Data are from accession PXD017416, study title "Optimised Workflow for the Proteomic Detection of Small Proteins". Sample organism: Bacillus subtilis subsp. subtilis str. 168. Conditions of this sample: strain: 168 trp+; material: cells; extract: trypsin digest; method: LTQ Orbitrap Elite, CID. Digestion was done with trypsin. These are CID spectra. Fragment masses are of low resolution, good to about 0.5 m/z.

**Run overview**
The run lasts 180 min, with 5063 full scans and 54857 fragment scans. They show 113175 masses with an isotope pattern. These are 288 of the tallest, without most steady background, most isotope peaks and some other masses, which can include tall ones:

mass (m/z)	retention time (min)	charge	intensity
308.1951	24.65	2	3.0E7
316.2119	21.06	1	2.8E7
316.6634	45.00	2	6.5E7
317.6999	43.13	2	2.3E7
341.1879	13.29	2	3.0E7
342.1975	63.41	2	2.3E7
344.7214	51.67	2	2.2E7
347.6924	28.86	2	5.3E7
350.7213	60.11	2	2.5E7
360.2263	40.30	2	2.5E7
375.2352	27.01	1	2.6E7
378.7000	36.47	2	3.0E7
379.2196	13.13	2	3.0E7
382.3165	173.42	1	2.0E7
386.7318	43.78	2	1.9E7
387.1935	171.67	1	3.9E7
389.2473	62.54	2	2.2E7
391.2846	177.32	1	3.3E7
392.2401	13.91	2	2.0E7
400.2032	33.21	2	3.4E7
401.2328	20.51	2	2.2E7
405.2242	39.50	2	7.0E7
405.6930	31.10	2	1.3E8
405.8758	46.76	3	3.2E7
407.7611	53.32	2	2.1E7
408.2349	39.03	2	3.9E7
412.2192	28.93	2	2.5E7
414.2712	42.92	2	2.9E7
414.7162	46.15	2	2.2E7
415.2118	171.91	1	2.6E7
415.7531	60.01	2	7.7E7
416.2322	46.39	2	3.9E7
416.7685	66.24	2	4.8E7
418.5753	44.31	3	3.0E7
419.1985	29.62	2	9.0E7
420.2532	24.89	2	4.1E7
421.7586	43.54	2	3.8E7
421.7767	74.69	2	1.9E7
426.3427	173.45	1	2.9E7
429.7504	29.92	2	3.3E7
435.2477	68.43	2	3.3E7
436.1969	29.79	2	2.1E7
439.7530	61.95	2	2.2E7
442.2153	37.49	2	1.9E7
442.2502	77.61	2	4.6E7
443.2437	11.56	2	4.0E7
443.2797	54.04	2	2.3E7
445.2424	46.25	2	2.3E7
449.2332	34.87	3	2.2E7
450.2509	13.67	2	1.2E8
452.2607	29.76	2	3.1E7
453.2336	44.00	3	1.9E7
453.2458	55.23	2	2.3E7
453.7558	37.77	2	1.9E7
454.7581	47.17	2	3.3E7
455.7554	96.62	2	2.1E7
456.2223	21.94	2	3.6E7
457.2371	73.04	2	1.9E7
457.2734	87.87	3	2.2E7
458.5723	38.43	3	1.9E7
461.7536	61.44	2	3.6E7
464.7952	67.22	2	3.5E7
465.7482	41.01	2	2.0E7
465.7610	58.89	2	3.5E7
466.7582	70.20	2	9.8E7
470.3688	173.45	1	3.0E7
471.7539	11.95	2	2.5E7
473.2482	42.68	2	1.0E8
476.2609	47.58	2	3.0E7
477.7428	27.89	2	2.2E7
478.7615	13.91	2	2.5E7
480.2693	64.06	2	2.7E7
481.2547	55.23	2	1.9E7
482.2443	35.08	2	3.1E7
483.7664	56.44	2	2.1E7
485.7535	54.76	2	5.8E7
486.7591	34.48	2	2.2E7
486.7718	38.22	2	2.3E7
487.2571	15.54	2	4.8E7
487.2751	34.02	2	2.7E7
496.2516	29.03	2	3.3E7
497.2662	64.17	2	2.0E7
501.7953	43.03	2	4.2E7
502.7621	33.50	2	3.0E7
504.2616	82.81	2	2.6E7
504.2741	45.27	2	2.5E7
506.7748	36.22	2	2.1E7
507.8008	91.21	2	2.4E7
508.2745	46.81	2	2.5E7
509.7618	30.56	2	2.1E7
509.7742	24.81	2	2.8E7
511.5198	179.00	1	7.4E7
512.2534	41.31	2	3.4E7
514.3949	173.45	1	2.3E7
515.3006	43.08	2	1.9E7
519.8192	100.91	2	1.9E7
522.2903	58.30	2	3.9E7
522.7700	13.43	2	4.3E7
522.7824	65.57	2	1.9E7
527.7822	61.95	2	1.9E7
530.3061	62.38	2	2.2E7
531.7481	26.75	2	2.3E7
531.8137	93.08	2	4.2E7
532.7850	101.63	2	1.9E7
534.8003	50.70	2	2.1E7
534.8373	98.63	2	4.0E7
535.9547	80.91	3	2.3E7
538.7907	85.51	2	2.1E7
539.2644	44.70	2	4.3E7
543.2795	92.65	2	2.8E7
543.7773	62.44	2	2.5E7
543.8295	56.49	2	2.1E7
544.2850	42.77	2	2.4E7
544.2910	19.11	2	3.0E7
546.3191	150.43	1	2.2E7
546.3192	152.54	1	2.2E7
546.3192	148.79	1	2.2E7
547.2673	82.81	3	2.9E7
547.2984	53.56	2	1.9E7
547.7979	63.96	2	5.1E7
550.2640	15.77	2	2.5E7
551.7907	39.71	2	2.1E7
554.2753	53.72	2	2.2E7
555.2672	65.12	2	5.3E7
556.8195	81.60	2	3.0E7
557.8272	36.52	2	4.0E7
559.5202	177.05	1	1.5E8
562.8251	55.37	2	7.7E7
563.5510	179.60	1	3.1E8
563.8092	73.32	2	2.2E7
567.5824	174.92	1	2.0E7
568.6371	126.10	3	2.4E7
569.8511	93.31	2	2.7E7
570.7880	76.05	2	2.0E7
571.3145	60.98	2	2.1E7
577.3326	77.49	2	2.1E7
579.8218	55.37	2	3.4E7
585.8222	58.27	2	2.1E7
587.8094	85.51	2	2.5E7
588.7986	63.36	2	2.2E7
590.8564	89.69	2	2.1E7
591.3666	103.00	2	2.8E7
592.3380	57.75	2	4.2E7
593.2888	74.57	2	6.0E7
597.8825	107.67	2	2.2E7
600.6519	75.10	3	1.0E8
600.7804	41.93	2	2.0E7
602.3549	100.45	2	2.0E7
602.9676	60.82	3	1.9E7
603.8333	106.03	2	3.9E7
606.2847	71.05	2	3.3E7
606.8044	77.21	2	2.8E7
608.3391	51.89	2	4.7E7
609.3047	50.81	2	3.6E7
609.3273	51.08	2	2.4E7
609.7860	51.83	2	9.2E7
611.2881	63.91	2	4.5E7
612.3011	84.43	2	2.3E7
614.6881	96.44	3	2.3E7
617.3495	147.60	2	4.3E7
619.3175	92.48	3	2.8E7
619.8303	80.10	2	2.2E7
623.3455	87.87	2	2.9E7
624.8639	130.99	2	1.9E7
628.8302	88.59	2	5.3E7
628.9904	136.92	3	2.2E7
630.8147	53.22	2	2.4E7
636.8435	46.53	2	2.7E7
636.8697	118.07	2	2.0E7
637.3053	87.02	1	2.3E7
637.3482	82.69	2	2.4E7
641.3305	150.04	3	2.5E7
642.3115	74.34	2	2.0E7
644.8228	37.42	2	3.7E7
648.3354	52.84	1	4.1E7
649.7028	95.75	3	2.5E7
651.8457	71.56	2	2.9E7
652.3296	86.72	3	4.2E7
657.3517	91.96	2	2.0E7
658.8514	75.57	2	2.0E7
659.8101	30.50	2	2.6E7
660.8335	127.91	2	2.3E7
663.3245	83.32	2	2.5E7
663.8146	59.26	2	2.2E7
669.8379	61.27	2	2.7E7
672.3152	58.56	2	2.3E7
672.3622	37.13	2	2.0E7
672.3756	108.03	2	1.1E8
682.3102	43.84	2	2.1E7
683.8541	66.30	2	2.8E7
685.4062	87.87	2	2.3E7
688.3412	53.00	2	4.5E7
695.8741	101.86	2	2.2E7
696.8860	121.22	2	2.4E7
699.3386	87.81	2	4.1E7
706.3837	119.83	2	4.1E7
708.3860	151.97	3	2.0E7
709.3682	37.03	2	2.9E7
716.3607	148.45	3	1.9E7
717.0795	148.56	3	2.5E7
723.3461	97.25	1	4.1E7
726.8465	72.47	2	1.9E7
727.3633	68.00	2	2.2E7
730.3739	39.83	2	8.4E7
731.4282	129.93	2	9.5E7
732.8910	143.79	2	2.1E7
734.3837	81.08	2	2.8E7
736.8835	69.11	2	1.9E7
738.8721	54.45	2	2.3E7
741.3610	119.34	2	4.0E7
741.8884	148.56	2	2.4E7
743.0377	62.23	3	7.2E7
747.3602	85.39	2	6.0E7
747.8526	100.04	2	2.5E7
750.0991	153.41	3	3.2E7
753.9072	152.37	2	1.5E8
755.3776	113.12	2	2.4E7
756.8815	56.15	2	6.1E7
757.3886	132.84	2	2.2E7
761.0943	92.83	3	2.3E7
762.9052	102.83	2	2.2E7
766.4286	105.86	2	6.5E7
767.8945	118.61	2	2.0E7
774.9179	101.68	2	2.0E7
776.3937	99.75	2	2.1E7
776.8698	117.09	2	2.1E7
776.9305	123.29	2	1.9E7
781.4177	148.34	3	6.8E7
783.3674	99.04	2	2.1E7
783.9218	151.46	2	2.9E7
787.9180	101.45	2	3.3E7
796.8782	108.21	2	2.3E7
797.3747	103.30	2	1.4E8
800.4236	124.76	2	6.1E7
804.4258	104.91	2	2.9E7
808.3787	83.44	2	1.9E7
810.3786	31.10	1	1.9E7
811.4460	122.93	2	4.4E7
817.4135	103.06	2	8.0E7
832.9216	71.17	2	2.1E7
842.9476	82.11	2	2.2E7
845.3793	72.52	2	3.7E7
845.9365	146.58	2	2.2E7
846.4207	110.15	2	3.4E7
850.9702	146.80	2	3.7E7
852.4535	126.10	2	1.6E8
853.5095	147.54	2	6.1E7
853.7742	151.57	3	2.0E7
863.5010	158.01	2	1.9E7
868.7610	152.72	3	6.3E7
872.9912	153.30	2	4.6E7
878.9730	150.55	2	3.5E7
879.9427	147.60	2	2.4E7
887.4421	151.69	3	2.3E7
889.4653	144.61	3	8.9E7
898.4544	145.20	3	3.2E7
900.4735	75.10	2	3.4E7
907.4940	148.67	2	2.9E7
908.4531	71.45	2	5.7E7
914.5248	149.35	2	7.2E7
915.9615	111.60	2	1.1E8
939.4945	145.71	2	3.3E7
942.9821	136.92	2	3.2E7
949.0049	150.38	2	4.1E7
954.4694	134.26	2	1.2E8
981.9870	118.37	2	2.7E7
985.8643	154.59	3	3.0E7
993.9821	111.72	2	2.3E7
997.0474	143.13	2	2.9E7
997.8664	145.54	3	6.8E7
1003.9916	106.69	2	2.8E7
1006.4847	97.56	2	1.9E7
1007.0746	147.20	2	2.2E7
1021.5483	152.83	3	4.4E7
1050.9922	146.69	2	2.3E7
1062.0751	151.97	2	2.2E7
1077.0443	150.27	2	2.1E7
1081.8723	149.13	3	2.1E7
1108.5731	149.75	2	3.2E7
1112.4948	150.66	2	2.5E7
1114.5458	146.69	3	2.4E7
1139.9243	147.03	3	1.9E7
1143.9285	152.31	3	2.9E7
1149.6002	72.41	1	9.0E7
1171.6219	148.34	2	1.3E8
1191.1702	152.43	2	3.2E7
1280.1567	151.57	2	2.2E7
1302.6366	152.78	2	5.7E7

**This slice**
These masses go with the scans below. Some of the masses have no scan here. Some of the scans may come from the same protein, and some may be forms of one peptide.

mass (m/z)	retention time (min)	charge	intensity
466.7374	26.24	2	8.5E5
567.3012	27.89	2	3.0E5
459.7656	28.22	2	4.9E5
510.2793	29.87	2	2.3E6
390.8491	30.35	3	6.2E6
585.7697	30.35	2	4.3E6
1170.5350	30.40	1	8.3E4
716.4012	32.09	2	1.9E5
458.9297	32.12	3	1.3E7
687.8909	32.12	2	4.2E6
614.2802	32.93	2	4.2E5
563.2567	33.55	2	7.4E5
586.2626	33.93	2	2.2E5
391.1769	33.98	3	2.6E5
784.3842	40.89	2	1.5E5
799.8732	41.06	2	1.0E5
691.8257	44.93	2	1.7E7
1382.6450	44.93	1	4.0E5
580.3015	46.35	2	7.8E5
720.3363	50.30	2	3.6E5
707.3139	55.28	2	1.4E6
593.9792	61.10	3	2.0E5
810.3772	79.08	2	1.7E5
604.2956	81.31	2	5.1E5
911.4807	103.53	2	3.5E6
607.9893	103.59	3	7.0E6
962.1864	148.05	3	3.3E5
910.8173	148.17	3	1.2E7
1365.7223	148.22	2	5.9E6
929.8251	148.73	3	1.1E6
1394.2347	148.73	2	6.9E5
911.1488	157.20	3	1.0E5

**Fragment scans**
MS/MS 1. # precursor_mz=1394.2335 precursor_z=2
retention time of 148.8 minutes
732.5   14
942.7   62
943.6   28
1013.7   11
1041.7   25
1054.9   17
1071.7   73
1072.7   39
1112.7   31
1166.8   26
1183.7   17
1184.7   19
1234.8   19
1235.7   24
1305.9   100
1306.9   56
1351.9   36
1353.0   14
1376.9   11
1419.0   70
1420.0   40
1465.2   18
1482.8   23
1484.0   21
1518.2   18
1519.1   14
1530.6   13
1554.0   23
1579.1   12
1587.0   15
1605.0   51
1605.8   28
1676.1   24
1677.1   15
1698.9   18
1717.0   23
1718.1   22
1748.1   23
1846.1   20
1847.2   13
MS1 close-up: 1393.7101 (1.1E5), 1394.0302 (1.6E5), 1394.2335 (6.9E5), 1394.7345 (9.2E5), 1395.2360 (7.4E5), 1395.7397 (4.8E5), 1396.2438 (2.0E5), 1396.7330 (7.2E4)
Fragment ions: nothing assigned
Putative IDs: unknown

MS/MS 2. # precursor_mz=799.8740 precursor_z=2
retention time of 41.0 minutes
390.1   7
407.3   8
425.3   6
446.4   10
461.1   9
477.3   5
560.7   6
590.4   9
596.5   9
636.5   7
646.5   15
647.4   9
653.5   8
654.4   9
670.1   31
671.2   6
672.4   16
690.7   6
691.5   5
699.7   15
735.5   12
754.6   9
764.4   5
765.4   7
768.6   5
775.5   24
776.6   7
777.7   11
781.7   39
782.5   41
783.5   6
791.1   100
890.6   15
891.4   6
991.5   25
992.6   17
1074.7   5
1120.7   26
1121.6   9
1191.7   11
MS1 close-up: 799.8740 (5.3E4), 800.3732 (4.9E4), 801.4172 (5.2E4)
Fragment ions:
| m/z | ion |
|---|---|
| 446.4 | y3 |
| 646.5 | y5 |
| 775.5 | y6 |
| 890.6 | y7 |
| 991.5 | y8 |
| 1120.7 | y9 |
| 1191.7 | y10 |
| 596.5 | y10++ |
| 670.1 | y11++ |
| 735.5 | y12++ |
| 390.1 | b3-H2O |
| 590.4 | b5-H2O |
| 691.5 | b6-H2O |
| 791.1 | prec-H2O++ |
| 776.6 | y6 isotope |
| 891.4 | y7 isotope |
| 992.6 | y8 isotope |
| 1121.6 | y9 isotope |
Putative IDs:
- EMFAETDETVNK[+57.0215]K	fair
- EMFAETDETVNKK[+57.0215]	speculative
Protein: Triosephosphate isomerase (tpiA, P27876), if the peptide is right

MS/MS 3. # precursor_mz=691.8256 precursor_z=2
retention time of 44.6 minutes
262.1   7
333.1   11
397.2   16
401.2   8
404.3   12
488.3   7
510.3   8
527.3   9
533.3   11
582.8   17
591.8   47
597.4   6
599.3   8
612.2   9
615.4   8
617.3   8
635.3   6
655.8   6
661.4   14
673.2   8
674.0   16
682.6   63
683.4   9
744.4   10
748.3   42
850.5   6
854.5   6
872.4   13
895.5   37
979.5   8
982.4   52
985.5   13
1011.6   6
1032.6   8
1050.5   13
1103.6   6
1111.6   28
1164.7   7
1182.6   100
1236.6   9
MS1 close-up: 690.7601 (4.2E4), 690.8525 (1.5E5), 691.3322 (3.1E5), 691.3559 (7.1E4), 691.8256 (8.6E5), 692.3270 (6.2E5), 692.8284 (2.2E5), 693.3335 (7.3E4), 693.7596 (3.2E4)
Fragment ions:
| m/z | ion |
|---|---|
| 262.1 | y2 |
| 333.1 | y3 |
| 404.3 | y4 |
| 533.3 | y5 |
| 661.4 | y6 |
| 748.3 | y7 |
| 895.5 | y8 |
| 982.4 | y9 |
| 1111.6 | y10 |
| 1182.6 | y11 |
| 591.8 | y11++ |
| 401.2 | b4 |
| 488.3 | b5 |
| 635.3 | b6 |
| 850.5 | b8 |
| 979.5 | b9 |
| 1050.5 | b10 |
| 1236.6 | b12 |
| 1164.7 | y11-H2O |
| 582.8 | y11-H2O++ |
| 617.3 | b6-H2O |
| 1032.6 | b10-H2O |
| 1103.6 | b11-H2O |
| 682.6 | prec-H2O++ |
Putative IDs:
- TVAESFSQEAADK	firm
Protein: Triosephosphate isomerase (tpiA, P27876)

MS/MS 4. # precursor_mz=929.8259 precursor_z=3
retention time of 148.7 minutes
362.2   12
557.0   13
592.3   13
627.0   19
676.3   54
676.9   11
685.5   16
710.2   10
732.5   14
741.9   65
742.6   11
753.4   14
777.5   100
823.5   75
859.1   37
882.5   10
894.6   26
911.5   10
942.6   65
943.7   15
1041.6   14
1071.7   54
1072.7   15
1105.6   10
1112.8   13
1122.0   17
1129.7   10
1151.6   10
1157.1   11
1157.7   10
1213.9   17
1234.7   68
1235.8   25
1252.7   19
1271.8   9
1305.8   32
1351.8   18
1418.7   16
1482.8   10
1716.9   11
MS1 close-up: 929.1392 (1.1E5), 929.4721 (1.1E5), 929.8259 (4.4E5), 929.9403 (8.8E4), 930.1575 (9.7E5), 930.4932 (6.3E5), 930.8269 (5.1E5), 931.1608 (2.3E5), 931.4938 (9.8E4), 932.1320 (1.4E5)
Fragment ions: nothing assigned
Putative IDs: unidentified

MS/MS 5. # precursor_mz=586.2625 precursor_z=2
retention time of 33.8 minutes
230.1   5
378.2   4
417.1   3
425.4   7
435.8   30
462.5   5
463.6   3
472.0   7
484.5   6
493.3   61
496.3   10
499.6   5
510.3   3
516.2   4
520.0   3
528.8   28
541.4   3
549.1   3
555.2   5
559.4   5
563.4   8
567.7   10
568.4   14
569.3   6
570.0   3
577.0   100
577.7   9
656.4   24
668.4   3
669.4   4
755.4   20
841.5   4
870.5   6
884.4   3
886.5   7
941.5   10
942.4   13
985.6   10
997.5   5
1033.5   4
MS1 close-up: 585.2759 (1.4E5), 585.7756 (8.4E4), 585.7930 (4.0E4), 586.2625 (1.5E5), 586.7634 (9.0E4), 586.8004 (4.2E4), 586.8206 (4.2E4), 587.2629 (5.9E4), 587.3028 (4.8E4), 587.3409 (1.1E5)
Fragment ions:
| m/z | ion |
|---|---|
| 425.4 | y3 |
| 496.3 | y4 |
| 656.4 | y5 |
| 755.4 | y6 |
| 378.2 | y6++ |
| 870.5 | y7 |
| 435.8 | y7++ |
| 985.6 | y8 |
| 493.3 | y8++ |
| 528.8 | y9++ |
| 417.1 | b4 |
| 516.2 | b5 |
| 884.4 | b8 |
| 997.5 | b9 |
| 577.0 | prec-H2O++ |
Putative IDs:
- DAN[+0.9840]DVC[+57.0215]AHIR	firm
Protein: Triosephosphate isomerase (tpiA, P27876)

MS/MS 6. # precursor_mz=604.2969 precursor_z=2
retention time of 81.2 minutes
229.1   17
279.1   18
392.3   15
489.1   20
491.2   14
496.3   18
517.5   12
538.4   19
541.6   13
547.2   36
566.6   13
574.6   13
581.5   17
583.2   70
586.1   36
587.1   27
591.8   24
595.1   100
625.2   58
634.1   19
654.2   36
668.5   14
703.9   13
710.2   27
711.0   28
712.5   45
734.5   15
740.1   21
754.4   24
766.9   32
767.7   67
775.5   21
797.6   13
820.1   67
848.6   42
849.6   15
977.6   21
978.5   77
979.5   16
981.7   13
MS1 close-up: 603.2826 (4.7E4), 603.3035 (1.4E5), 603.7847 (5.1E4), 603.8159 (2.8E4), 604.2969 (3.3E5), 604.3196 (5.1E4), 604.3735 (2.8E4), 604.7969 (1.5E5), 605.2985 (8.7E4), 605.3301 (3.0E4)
Fragment ions: nothing assigned
Putative IDs: none found

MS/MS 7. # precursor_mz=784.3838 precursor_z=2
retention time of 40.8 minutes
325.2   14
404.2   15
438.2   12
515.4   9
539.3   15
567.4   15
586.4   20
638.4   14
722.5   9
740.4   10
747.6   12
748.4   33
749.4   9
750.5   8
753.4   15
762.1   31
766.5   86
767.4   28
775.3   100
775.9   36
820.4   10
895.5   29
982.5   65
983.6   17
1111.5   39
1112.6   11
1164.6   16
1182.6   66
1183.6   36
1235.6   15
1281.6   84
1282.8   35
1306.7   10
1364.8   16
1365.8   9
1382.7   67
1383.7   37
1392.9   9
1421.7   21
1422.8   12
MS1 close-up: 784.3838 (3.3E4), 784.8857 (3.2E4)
Against scan 3, the neutral mass is about 185.12 Da heavier. Shared peaks include scan 3's y4, y7, y8, y9, y10 and y11. Moved by the same mass: scan 3's b4 to 586.4 (b5 here), b6 to 820.4 (b7 here), b9 to 1164.6 (b10 here), b10 to 1235.6 (b11 here), b12 to 1421.7 (b13 here).
Fragment ions:
| m/z | ion |
|---|---|
| 404.2 | y4 |
| 748.4 | y7 |
| 895.5 | y8 |
| 982.5 | y9 |
| 1111.5 | y10 |
| 1182.6 | y11 |
| 1281.6 | y12 |
| 1382.7 | y13 |
| 586.4 | b5 |
| 820.4 | b7 |
| 1164.6 | b10 |
| 1235.6 | b11 |
| 1306.7 | b12 |
| 1421.7 | b13 |
| 515.4 | y5-H2O |
| 775.3 | prec-H2O++ |
| 749.4 | y7 isotope |
| 983.6 | y9 isotope |
| 1112.6 | y10 isotope |
| 1183.6 | y11 isotope |
| 1282.8 | y12 isotope |
| 1383.7 | y13 isotope |
| 1422.8 | b13 isotope |
Putative IDs:
- [+57.0215]-KTVAESFSQEAADK	fair
- K[+57.0215]TVAESFSQEAADK	speculative
Protein: Triosephosphate isomerase (tpiA, P27876)

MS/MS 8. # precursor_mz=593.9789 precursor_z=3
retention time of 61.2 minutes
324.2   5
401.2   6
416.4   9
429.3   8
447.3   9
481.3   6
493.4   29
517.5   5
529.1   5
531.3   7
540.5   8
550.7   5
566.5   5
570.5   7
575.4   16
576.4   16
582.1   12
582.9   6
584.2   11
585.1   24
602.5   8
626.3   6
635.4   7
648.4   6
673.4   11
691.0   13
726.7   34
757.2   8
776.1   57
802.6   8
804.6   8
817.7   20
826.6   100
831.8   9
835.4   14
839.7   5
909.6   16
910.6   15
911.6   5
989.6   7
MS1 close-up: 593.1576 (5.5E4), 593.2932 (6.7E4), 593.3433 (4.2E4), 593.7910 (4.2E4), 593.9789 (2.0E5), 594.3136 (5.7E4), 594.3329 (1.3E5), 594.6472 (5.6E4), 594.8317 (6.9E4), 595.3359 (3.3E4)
Fragment ions:
| m/z | ion |
|---|---|
| 416.4 | y3 |
| 531.3 | y4 |
| 602.5 | y5 |
| 673.4 | y6 |
| 802.6 | y7 |
| 582.9 | y10++ |
| 626.3 | y11++ |
| 691.0 | y12++ |
| 726.7 | y13++ |
| 776.1 | y14++ |
| 826.6 | y15++ |
| 817.7 | y15-H2O++ |
Putative IDs:
- KTVAESFSQEAADKLR	firm
Protein: Triosephosphate isomerase (tpiA, P27876)

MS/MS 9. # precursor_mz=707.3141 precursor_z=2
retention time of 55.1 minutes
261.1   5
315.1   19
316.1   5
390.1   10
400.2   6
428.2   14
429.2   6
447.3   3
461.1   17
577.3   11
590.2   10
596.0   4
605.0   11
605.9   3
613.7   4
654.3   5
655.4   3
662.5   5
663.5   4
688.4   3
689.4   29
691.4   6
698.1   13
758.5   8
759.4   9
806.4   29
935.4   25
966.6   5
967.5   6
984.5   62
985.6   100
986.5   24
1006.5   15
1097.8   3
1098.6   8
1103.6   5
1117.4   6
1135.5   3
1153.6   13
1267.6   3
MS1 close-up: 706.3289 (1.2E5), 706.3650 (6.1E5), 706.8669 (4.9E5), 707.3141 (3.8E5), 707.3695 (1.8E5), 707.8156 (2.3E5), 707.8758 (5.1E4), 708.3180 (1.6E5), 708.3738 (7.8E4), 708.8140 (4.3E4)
Fragment ions:
| m/z | ion |
|---|---|
| 806.4 | y7 |
| 935.4 | y8 |
| 1006.5 | y9 |
| 1153.6 | y10 |
| 577.3 | y10++ |
| 688.4 | y6-NH3 |
| 390.1 | b3-H2O |
| 691.4 | b6-H2O |
| 461.1 | y4 or b4-H2O |
| 590.2 | y5 or b5-H2O |
| 698.1 | prec-H2O++ |
Putative IDs:
- EMFAETDETVNK	firm
Protein: Triosephosphate isomerase (tpiA, P27876)

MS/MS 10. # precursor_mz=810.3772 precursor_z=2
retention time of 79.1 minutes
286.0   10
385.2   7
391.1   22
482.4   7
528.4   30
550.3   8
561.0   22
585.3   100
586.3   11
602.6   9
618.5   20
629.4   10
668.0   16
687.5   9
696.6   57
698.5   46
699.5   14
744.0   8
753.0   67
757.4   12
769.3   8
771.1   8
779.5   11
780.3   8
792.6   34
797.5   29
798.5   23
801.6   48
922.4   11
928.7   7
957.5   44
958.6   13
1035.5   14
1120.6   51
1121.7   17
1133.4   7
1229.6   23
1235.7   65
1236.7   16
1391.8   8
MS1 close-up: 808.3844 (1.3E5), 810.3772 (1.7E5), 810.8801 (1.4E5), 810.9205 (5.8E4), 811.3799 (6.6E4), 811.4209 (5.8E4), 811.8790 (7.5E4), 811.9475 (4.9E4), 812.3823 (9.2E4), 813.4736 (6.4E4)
Fragment ions:
| m/z | ion |
|---|---|
| 528.4 | y4 |
| 585.3 | y5 |
| 698.5 | y6 |
| 797.5 | y7 |
| 957.5 | y8 |
| 1120.6 | y9 |
| 561.0 | y9++ |
| 1235.7 | y10 |
| 618.5 | y10++ |
| 668.0 | y11++ |
| 1391.8 | y12 |
| 696.6 | y12++ |
| 753.0 | y13++ |
| 385.2 | b4 |
| 922.4 | b8 |
| 1035.5 | b9 |
| 1229.6 | b11 |
| 779.5 | y7-H2O |
| 687.5 | y12-H2O++ |
| 744.0 | y13-H2O++ |
| 482.4 | b5-H2O |
| 801.6 | prec-H2O++ |
| 586.3 | y5 isotope |
| 699.5 | y6 isotope |
| 958.6 | y8 isotope |
| 1121.7 | y9 isotope |
| 1236.7 | y10 isotope |
Putative IDs:
- DLGVDYC[+57.0215]VIGHSER	firm
Protein: Triosephosphate isomerase (tpiA, P27876)

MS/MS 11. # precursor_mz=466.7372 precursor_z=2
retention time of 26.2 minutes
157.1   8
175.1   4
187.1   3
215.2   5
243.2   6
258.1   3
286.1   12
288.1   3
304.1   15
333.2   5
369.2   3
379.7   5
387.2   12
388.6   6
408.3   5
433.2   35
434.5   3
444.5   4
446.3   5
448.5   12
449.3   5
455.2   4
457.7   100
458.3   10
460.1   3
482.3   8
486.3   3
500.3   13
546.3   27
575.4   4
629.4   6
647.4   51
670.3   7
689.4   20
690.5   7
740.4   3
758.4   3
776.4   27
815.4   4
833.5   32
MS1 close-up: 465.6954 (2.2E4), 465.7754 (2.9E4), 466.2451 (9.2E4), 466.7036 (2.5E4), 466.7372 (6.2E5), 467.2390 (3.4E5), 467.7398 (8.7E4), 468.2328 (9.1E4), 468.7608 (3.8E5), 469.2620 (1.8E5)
Fragment ions:
| m/z | ion |
|---|---|
| 175.1 | y1 |
| 304.1 | y2 |
| 433.2 | y3 |
| 546.3 | y4 |
| 647.4 | y5 |
| 776.4 | y6 |
| 833.5 | y7 |
| 157.1 | b2 |
| 286.1 | b3 |
| 387.2 | b4 |
| 500.3 | b5 |
| 815.4 | y7-H2O |
| 369.2 | b4-H2O |
| 482.3 | b5-H2O |
| 740.4 | b7-H2O |
| 258.1 | a3 |
| 457.7 | prec-H2O++ |
Putative IDs:
- VGETLEER	firm
Protein: Triosephosphate isomerase (tpiA, P27876)

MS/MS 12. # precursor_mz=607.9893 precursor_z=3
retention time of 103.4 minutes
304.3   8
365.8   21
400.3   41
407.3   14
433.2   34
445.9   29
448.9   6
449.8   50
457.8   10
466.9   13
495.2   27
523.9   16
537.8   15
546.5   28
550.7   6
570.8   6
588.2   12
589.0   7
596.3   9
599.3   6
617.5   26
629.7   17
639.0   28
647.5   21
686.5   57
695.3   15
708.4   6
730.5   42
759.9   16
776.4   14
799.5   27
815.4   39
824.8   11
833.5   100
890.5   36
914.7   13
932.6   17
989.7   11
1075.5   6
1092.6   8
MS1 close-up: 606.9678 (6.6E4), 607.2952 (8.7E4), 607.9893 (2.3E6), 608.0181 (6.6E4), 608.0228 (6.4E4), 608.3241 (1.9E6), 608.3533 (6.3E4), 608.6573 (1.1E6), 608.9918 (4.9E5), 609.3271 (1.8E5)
Compared with scan 11, this peptide measures about 889.49 Da heavier. Recurring here: that scan's y2, y3, y4, y5, y6 and y7.
Fragment ions:
| m/z | ion |
|---|---|
| 304.3 | y2 |
| 433.2 | y3 |
| 546.5 | y4 |
| 647.5 | y5 |
| 776.4 | y6 |
| 833.5 | y7 |
| 932.6 | y8 |
| 466.9 | y8++ |
| 1092.6 | y9 |
| 708.4 | y12++ |
| 407.3 | b4 |
| 617.5 | b6 |
| 730.5 | b7 |
| 365.8 | b7++ |
| 890.5 | b8 |
| 445.9 | b8++ |
| 989.7 | b9 |
| 495.2 | b9++ |
| 523.9 | b10++ |
| 588.2 | b11++ |
| 639.0 | b12++ |
| 695.3 | b13++ |
| 759.9 | b14++ |
| 824.8 | b15++ |
| 457.8 | y8-H2O++ |
| 1075.5 | y9-NH3 |
| 537.8 | y9-H2O++ |
| 599.3 | b6-H2O |
| 686.5 | b13-H2O++ |
| 815.4 | b15-H2O++ or y7-H2O |
Putative IDs:
- HGIVPIIC[+57.0215]VGETLEER	firm
Protein: Triosephosphate isomerase (tpiA, P27876)

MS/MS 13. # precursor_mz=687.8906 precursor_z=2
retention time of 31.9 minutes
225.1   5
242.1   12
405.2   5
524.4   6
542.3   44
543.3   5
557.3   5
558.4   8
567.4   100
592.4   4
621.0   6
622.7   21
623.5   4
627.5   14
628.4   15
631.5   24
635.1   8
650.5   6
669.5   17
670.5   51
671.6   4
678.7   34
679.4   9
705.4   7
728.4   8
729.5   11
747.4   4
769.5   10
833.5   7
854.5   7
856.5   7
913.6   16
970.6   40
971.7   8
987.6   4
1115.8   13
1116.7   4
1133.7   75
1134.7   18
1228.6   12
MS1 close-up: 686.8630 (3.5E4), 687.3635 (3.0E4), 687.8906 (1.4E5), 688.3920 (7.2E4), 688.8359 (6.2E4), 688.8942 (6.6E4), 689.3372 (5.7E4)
Fragment ions:
| m/z | ion |
|---|---|
| 542.3 | y5 |
| 670.5 | y6 |
| 769.5 | y7 |
| 856.5 | y8 |
| 913.6 | y9 |
| 970.6 | y10 |
| 1133.7 | y11 |
| 567.4 | y11++ |
| 631.5 | y12++ |
| 242.1 | b2 |
| 405.2 | b3 |
| 705.4 | b7 |
| 833.5 | b8 |
| 1228.6 | b12 |
| 524.4 | y5-H2O |
| 225.1 | b2-NH3 |
| 1115.8 | b11 or y11-H2O |
| 678.7 | prec-H2O++ |
| 543.3 | y5 isotope |
| 671.6 | y6 isotope |
| 971.7 | y10 isotope |
| 1134.7 | y11 isotope |
Putative IDs:
- IQYGGSVKPANIK	firm
Protein: Triosephosphate isomerase (tpiA, P27876)

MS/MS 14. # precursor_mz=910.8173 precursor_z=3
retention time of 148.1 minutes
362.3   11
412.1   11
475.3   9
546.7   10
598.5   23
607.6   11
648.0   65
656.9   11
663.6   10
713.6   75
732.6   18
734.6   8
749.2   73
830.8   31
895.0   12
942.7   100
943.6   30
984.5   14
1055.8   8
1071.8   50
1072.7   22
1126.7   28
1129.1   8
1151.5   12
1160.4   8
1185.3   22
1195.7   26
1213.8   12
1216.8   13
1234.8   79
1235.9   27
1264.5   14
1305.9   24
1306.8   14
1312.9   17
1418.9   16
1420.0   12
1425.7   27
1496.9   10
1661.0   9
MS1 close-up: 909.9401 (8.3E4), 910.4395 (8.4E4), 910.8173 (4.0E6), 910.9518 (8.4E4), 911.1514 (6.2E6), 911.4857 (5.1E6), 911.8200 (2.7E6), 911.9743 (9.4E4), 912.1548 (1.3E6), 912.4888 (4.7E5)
Fragment ions:
| m/z | ion |
|---|---|
| 362.3 | y4 |
| 475.3 | y5 |
| 546.7 | y6 |
| 732.6 | y7 |
| 942.7 | y9 |
| 1071.8 | y10 |
| 1234.8 | y11 |
| 1305.9 | y12 |
| 1418.9 | y13 |
| 1160.4 | y22++ |
| 984.5 | b10 |
| 1055.8 | b11 |
| 1126.7 | b12 |
| 607.6 | b13++ |
| 1312.9 | b14 |
| 656.9 | b14++ |
| 713.6 | b15++ |
| 1496.9 | b16 |
| 749.2 | b16++ |
| 830.8 | b17++ |
| 895.0 | b18++ |
| 1129.1 | b22++ |
| 1185.3 | b23++ |
| 1264.5 | b25++ |
| 1195.7 | b13-H2O |
| 598.5 | b13-H2O++ |
| 648.0 | b14-H2O++ |
| 1213.8 | b13 or b24++ |
| 1216.8 | y23++ or y11-H2O |
| 1072.7 | y10 isotope |
| 1235.9 | y11 isotope |
| 1306.8 | y12 isotope |
| 1420.0 | y13 isotope |
Putative IDs:
- GLAGLSEEQVAASVIAYEPIWAIGTGK	firm
Protein: Triosephosphate isomerase (tpiA, P27876)

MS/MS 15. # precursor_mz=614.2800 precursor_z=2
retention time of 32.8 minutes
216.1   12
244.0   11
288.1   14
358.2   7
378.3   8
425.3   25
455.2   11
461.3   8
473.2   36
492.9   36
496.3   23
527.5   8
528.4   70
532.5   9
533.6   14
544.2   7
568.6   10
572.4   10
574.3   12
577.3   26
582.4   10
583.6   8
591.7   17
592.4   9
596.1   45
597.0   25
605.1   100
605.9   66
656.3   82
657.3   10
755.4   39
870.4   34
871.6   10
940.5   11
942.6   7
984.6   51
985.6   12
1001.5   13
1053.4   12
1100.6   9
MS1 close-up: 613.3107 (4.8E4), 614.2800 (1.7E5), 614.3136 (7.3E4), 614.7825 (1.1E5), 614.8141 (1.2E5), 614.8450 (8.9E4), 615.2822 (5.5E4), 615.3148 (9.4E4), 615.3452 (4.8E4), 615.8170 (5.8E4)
Relative to scan 5, this peptide measures about 56.03 Da heavier. Recurring here: scan 5's y3, y4, y5, y6, y6++, y7, y8++ and y9++. Moved by the same mass: that scan's b4 to 473.2, b5 to 572.4, b9 to 1053.4.
Fragment ions:
| m/z | ion |
|---|---|
| 288.1 | y2 |
| 425.3 | y3 |
| 496.3 | y4 |
| 656.3 | y5 |
| 755.4 | y6 |
| 378.3 | y6++ |
| 870.4 | y7 |
| 984.6 | y8 |
| 492.9 | y8++ |
| 528.4 | y9++ |
| 244.0 | b2 |
| 358.2 | b3 |
| 473.2 | b4 |
| 572.4 | b5 |
| 1053.4 | b9 |
| 527.5 | b9++ |
| 455.2 | b4-H2O |
| 216.1 | a2 |
| 544.2 | a5 |
| 605.1 | prec-H2O++ |
| 657.3 | y5 isotope |
| 871.6 | y7 isotope |
| 985.6 | y8 isotope |
Putative IDs:
- [+57.0215]-DANDVC[+57.0215]AHIR	fair
- D[+57.0215]ANDVC[+57.0215]AHIR	speculative
Protein: Triosephosphate isomerase (tpiA, P27876)

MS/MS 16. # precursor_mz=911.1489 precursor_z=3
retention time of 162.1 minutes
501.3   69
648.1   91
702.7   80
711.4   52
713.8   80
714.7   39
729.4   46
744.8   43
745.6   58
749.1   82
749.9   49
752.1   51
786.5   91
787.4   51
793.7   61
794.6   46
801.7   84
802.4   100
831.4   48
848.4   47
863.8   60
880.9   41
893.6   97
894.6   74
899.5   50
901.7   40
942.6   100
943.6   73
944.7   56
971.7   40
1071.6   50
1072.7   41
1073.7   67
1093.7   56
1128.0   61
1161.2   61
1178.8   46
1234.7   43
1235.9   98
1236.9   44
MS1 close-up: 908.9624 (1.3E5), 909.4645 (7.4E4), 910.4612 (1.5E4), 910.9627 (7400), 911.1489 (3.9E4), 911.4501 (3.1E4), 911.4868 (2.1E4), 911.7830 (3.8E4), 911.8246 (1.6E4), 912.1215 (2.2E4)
Fragment ions:
| m/z | ion |
|---|---|
| 942.6 | y9 |
| 1071.6 | y10 |
| 1234.7 | y11 |
| 713.8 | b15++ |
| 749.1 | b16++ |
| 1072.7 | y10 isotope |
Putative IDs:
- GLAGLSEEQVAASVIAYEPIWAIGTGK isolated at M+1	tentative
Protein: Triosephosphate isomerase (tpiA, P27876), if the peptide is right

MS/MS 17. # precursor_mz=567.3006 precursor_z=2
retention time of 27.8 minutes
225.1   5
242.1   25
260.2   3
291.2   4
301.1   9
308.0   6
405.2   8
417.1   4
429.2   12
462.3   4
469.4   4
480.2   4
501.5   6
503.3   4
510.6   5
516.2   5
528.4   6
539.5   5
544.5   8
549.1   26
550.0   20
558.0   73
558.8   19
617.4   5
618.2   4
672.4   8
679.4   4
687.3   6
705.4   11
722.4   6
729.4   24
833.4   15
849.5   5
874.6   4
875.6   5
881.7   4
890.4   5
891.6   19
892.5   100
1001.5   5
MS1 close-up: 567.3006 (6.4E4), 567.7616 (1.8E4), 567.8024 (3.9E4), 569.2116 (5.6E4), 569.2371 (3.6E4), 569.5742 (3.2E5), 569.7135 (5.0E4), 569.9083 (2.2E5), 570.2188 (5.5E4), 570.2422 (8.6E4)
Against scan 13, this peptide measures about 241.18 Da lighter. The peaks in common include scan 13's b2, b3, b7 and b8. Moved by the same mass: scan 13's y5 to 301.1 (y3 here), y6 to 429.2 (y4 here), y7 to 528.4 (y5 here), y9 to 672.4 (y7 here), y10 to 729.4 (y8 here).
Fragment ions:
| m/z | ion |
|---|---|
| 301.1 | y3 |
| 429.2 | y4 |
| 528.4 | y5 |
| 672.4 | y7 |
| 729.4 | y8 |
| 892.5 | y9 |
| 242.1 | b2 |
| 405.2 | b3 |
| 462.3 | b4 |
| 705.4 | b7 |
| 833.4 | b8 |
| 1001.5 | b10 |
| 225.1 | b2-NH3 |
| 687.3 | b7-H2O |
| 558.0 | prec-H2O++ |
Putative IDs:
- IQYGGSVKPAN	firm
Protein: Triosephosphate isomerase (tpiA, P27876)

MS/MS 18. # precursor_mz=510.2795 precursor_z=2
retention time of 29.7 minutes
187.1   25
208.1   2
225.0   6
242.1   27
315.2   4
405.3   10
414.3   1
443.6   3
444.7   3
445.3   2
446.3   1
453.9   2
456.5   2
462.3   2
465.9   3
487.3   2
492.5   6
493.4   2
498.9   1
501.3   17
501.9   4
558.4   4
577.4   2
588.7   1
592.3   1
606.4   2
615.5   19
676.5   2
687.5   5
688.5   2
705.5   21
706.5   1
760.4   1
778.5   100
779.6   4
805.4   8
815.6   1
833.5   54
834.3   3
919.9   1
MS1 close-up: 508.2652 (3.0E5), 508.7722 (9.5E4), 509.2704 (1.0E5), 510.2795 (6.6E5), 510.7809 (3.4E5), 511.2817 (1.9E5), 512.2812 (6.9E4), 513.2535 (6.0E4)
Compared with scan 17, this peptide measures about 114.04 Da lighter. Shared peaks include scan 17's b2, b3, b4, b7 and b8. Shifted by that mass: that scan's y3 to 187.1 (y2 here), y4 to 315.2 (y3 here), y5 to 414.3 (y4 here), y7 to 558.4 (y6 here), y8 to 615.5 (y7 here).
Fragment ions:
| m/z | ion |
|---|---|
| 187.1 | y2 |
| 315.2 | y3 |
| 414.3 | y4 |
| 558.4 | y6 |
| 615.5 | y7 |
| 778.5 | y8 |
| 242.1 | b2 |
| 405.3 | b3 |
| 462.3 | b4 |
| 606.4 | b6 |
| 705.5 | b7 |
| 833.5 | b8 |
| 465.9 | b9++ |
| 225.0 | b2-NH3 |
| 687.5 | b7-H2O |
| 805.4 | a8 |
| 706.5 | b7 isotope |
| 779.6 | y8 isotope |
| 834.3 | b8 isotope |
Putative IDs:
- IQYGGSVKPA	firm
Protein: Triosephosphate isomerase (tpiA, P27876)

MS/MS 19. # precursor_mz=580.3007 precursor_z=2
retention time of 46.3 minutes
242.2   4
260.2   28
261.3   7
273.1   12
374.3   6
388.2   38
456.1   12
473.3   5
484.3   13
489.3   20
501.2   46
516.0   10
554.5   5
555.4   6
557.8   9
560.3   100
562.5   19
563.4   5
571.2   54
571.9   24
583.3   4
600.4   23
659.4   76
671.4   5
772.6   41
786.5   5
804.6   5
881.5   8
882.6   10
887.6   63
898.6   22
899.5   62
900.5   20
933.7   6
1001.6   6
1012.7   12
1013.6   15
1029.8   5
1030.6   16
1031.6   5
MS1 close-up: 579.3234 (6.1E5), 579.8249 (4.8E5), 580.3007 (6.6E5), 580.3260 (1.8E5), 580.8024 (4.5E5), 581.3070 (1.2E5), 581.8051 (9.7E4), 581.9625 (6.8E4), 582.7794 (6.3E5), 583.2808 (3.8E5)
Fragment ions:
| m/z | ion |
|---|---|
| 374.3 | y3 |
| 489.3 | y4 |
| 560.3 | y5 |
| 659.4 | y6 |
| 772.6 | y7 |
| 887.6 | y8 |
| 1001.6 | y9 |
| 273.1 | b2 |
| 388.2 | b3 |
| 501.2 | b4 |
| 600.4 | b5 |
| 671.4 | b6 |
| 786.5 | b7 |
| 1013.6 | b9 |
| 484.3 | b4-NH3 |
| 583.3 | b5-NH3 |
| 473.3 | a4 |
| 571.2 | prec-H2O++ |
Putative IDs:
- [+57.0215]-TNDLVADQVK	good
Protein: Triosephosphate isomerase (tpiA, P27876)

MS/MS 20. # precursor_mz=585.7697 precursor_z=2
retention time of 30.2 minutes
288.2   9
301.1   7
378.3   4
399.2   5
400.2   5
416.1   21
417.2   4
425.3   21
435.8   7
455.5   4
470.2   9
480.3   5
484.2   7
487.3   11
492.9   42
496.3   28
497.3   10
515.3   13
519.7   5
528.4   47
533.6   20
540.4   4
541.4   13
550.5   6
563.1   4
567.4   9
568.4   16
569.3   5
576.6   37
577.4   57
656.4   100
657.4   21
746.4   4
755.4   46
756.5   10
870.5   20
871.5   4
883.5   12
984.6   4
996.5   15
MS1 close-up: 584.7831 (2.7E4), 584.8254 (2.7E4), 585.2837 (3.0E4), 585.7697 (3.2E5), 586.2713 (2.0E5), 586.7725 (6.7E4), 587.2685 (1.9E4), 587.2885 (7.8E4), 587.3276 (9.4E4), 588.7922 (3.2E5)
Compared with scan 5, the neutral mass is about 0.99 Da lighter. Shared peaks include scan 5's y4, y5, y6, y6++, y7, y7++, y8++ and y9++.
Fragment ions:
| m/z | ion |
|---|---|
| 288.2 | y2 |
| 425.3 | y3 |
| 496.3 | y4 |
| 656.4 | y5 |
| 755.4 | y6 |
| 378.3 | y6++ |
| 870.5 | y7 |
| 435.8 | y7++ |
| 984.6 | y8 |
| 492.9 | y8++ |
| 528.4 | y9++ |
| 301.1 | b3 |
| 416.1 | b4 |
| 515.3 | b5 |
| 746.4 | b7 |
| 883.5 | b8 |
| 996.5 | b9 |
| 399.2 | b4-NH3 |
| 576.6 | prec-H2O++ |
| 417.2 | b4 isotope |
| 497.3 | y4 isotope |
| 657.4 | y5 isotope |
| 756.5 | y6 isotope |
| 871.5 | y7 isotope |
Putative IDs:
- DANDVC[+57.0215]AHIR	firm
Protein: Triosephosphate isomerase (tpiA, P27876)

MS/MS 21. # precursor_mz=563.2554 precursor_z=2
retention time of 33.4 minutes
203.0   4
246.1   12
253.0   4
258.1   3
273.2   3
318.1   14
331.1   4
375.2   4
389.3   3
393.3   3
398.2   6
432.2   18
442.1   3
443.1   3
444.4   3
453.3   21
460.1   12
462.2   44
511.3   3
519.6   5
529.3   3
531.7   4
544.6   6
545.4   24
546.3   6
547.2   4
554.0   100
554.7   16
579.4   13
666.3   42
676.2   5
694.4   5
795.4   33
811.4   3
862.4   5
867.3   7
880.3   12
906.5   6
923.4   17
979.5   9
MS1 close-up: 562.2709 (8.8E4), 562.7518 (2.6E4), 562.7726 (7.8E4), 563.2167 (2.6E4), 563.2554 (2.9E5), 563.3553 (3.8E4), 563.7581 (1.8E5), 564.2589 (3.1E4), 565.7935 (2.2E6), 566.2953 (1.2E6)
Fragment ions:
| m/z | ion |
|---|---|
| 246.1 | y2 |
| 375.2 | y3 |
| 432.2 | y4 |
| 579.4 | y5 |
| 666.3 | y6 |
| 795.4 | y7 |
| 398.2 | y7++ |
| 923.4 | y8 |
| 462.2 | y8++ |
| 203.0 | b2 |
| 331.1 | b3 |
| 460.1 | b4 |
| 547.2 | b5 |
| 694.4 | b6 |
| 880.3 | b8 |
| 979.5 | b9 |
| 453.3 | y8-H2O++ |
| 442.1 | b4-H2O |
| 529.3 | b5-H2O |
| 676.2 | b6-H2O |
| 862.4 | b8-H2O |
| 554.0 | prec-H2O++ |
Putative IDs:
- SDQESFGEVK	firm
Protein: Uncharacterized protein YpgR (ypgR, P54169)

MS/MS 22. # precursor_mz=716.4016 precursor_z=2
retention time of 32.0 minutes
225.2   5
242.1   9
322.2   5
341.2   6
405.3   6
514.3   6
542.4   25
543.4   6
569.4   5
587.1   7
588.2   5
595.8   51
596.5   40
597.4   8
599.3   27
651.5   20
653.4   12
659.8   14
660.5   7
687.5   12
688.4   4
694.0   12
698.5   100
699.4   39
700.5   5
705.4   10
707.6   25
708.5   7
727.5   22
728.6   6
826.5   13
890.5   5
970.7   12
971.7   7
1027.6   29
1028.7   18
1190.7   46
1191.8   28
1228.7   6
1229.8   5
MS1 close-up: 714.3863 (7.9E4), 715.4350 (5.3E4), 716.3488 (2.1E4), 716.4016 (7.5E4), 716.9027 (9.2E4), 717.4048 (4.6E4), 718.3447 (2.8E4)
Relative to scan 13, this peptide measures about 57.02 Da heavier. Shared peaks include that scan's b2, b3, b7 and y5. Shifted by that mass: scan 13's b8 to 890.5, y6 to 727.5, y7 to 826.5, y9 to 970.7, y10 to 1027.6.
Fragment ions:
| m/z | ion |
|---|---|
| 542.4 | y5 |
| 727.5 | y6 |
| 826.5 | y7 |
| 970.7 | y9 |
| 1027.6 | y10 |
| 514.3 | y10++ |
| 1190.7 | y11 |
| 595.8 | y11++ |
| 659.8 | y12++ |
| 242.1 | b2 |
| 405.3 | b3 |
| 705.4 | b7 |
| 890.5 | b8 |
| 225.2 | b2-NH3 |
| 687.5 | b7-H2O |
| 707.6 | prec-H2O++ |
| 543.4 | y5 isotope |
| 728.6 | y6 isotope |
| 971.7 | y9 isotope |
| 1028.7 | y10 isotope |
| 1191.8 | y11 isotope |
Putative IDs:
- IQYGGSVK[+57.0215]PANIK	fair
Protein: Triosephosphate isomerase (tpiA, P27876), if the peptide is right

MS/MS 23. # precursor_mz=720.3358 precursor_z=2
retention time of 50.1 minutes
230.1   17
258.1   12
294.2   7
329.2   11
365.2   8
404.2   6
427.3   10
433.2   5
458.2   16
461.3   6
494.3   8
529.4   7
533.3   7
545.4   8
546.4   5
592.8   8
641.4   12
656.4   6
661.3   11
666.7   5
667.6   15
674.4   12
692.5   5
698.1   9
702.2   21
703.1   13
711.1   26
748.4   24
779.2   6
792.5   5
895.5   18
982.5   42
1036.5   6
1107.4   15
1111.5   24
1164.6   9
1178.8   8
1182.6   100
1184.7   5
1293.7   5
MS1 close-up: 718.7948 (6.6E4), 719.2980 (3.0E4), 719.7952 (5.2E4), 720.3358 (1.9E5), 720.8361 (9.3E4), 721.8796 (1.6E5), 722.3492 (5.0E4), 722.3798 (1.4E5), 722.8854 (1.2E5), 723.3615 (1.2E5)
Against scan 3, the neutral mass is about 57.02 Da heavier. Shared peaks include scan 3's y4, y5, y6, y7, y8, y9, y10 and y11. Moved by the same mass: that scan's b4 to 458.2, b5 to 545.4, b6 to 692.5, b9 to 1036.5, b10 to 1107.4.
Fragment ions:
| m/z | ion |
|---|---|
| 404.2 | y4 |
| 533.3 | y5 |
| 661.3 | y6 |
| 748.4 | y7 |
| 895.5 | y8 |
| 982.5 | y9 |
| 1111.5 | y10 |
| 1182.6 | y11 |
| 641.4 | y12++ |
| 258.1 | b2 |
| 329.2 | b3 |
| 458.2 | b4 |
| 545.4 | b5 |
| 692.5 | b6 |
| 779.2 | b7 |
| 1036.5 | b9 |
| 1107.4 | b10 |
| 1178.8 | b11 |
| 1293.7 | b12 |
| 1164.6 | y11-H2O |
| 674.4 | b6-H2O |
| 230.1 | a2 |
Putative IDs:
- [+57.0215]-TVAESFSQEAADK	good
Protein: Triosephosphate isomerase (tpiA, P27876)

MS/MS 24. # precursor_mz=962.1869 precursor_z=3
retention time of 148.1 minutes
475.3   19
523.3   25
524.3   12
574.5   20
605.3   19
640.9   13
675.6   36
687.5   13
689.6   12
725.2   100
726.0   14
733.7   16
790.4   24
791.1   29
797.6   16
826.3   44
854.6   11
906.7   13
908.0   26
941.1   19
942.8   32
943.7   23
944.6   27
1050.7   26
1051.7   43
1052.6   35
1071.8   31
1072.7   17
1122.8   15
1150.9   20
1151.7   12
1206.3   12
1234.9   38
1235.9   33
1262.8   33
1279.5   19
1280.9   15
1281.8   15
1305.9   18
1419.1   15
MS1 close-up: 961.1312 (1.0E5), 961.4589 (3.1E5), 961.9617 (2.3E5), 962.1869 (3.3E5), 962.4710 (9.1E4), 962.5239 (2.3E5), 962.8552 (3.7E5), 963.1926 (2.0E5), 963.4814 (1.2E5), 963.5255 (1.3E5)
Fragment ions:
| m/z | ion |
|---|---|
| 942.8 | y9 |
| 1071.8 | y10 |
| 1234.9 | y11 |
| 1305.9 | y12 |
| 1419.1 | y13 |
| 1051.7 | y20++ |
| 826.3 | b17++ |
| 908.0 | b18++ |
| 675.6 | b14-H2O++ |
| 725.2 | b15-H2O++ |
| 1280.9 | b13 or y25++ |
| 943.7 | y9 isotope |
| 1072.7 | y10 isotope |
| 1235.9 | y11 isotope |
Putative IDs:
- [+26.0157]-KGLAGLSEEQVAASVIAYEPIWAIGTGK	speculative
Protein: Triosephosphate isomerase (tpiA, P27876), if the peptide is right

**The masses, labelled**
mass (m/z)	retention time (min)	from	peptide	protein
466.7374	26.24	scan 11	VGETLEER	tpiA
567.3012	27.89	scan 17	IQYGGSVKPAN	tpiA
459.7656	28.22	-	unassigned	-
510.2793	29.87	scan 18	IQYGGSVKPA	tpiA
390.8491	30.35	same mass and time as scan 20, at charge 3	DANDVC[+57.0215]AHIR	tpiA
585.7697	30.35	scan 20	DANDVC[+57.0215]AHIR	tpiA
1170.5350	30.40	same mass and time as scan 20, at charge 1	DANDVC[+57.0215]AHIR	tpiA
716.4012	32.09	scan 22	IQYGGSVK[+57.0215]PANIK (uncertain)	tpiA, if the peptide is right
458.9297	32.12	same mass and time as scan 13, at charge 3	IQYGGSVKPANIK	tpiA
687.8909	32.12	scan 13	IQYGGSVKPANIK	tpiA
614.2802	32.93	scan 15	[+57.0215]-DANDVC[+57.0215]AHIR (site uncertain)	tpiA
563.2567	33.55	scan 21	SDQESFGEVK	ypgR
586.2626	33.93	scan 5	DAN[+0.9840]DVC[+57.0215]AHIR	tpiA
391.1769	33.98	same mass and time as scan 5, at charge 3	DAN[+0.9840]DVC[+57.0215]AHIR	tpiA
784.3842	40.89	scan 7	[+57.0215]-KTVAESFSQEAADK (site uncertain)	tpiA
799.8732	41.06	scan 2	EMFAETDETVNK[+57.0215]K (uncertain)	tpiA, if the peptide is right
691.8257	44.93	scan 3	TVAESFSQEAADK	tpiA
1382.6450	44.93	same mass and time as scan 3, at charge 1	TVAESFSQEAADK	tpiA
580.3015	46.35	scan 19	[+57.0215]-TNDLVADQVK	tpiA
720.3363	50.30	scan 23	[+57.0215]-TVAESFSQEAADK	tpiA
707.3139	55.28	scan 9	EMFAETDETVNK	tpiA
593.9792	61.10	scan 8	KTVAESFSQEAADKLR	tpiA
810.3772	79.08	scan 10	DLGVDYC[+57.0215]VIGHSER	tpiA
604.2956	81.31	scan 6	unassigned	-
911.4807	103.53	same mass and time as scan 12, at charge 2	HGIVPIIC[+57.0215]VGETLEER	tpiA
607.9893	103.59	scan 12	HGIVPIIC[+57.0215]VGETLEER	tpiA
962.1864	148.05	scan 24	[+26.0157]-KGLAGLSEEQVAASVIAYEPIWAIGTGK (only a guess)	tpiA, if the peptide is right
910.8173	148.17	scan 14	GLAGLSEEQVAASVIAYEPIWAIGTGK	tpiA
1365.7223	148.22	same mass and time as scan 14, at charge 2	GLAGLSEEQVAASVIAYEPIWAIGTGK	tpiA
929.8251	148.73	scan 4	unassigned	-
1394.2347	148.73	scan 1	unassigned	-
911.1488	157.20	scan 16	GLAGLSEEQVAASVIAYEPIWAIGTGK isolated at M+1 (uncertain)	tpiA, if the peptide is right

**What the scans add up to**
- Scans 3, 5, 7, 8, 9, 10, 11, 12, 13, 14, 15, 17, 18, 19, 20 and 23: 13 peptides of Triosephosphate isomerase (tpiA, P27876). These scans cover residues 85-98, 100-111, 119-134, 139-148, 150-176 and 182-220 of its 253 residues. Scans 2, 16, 22 and 24 may belong here too.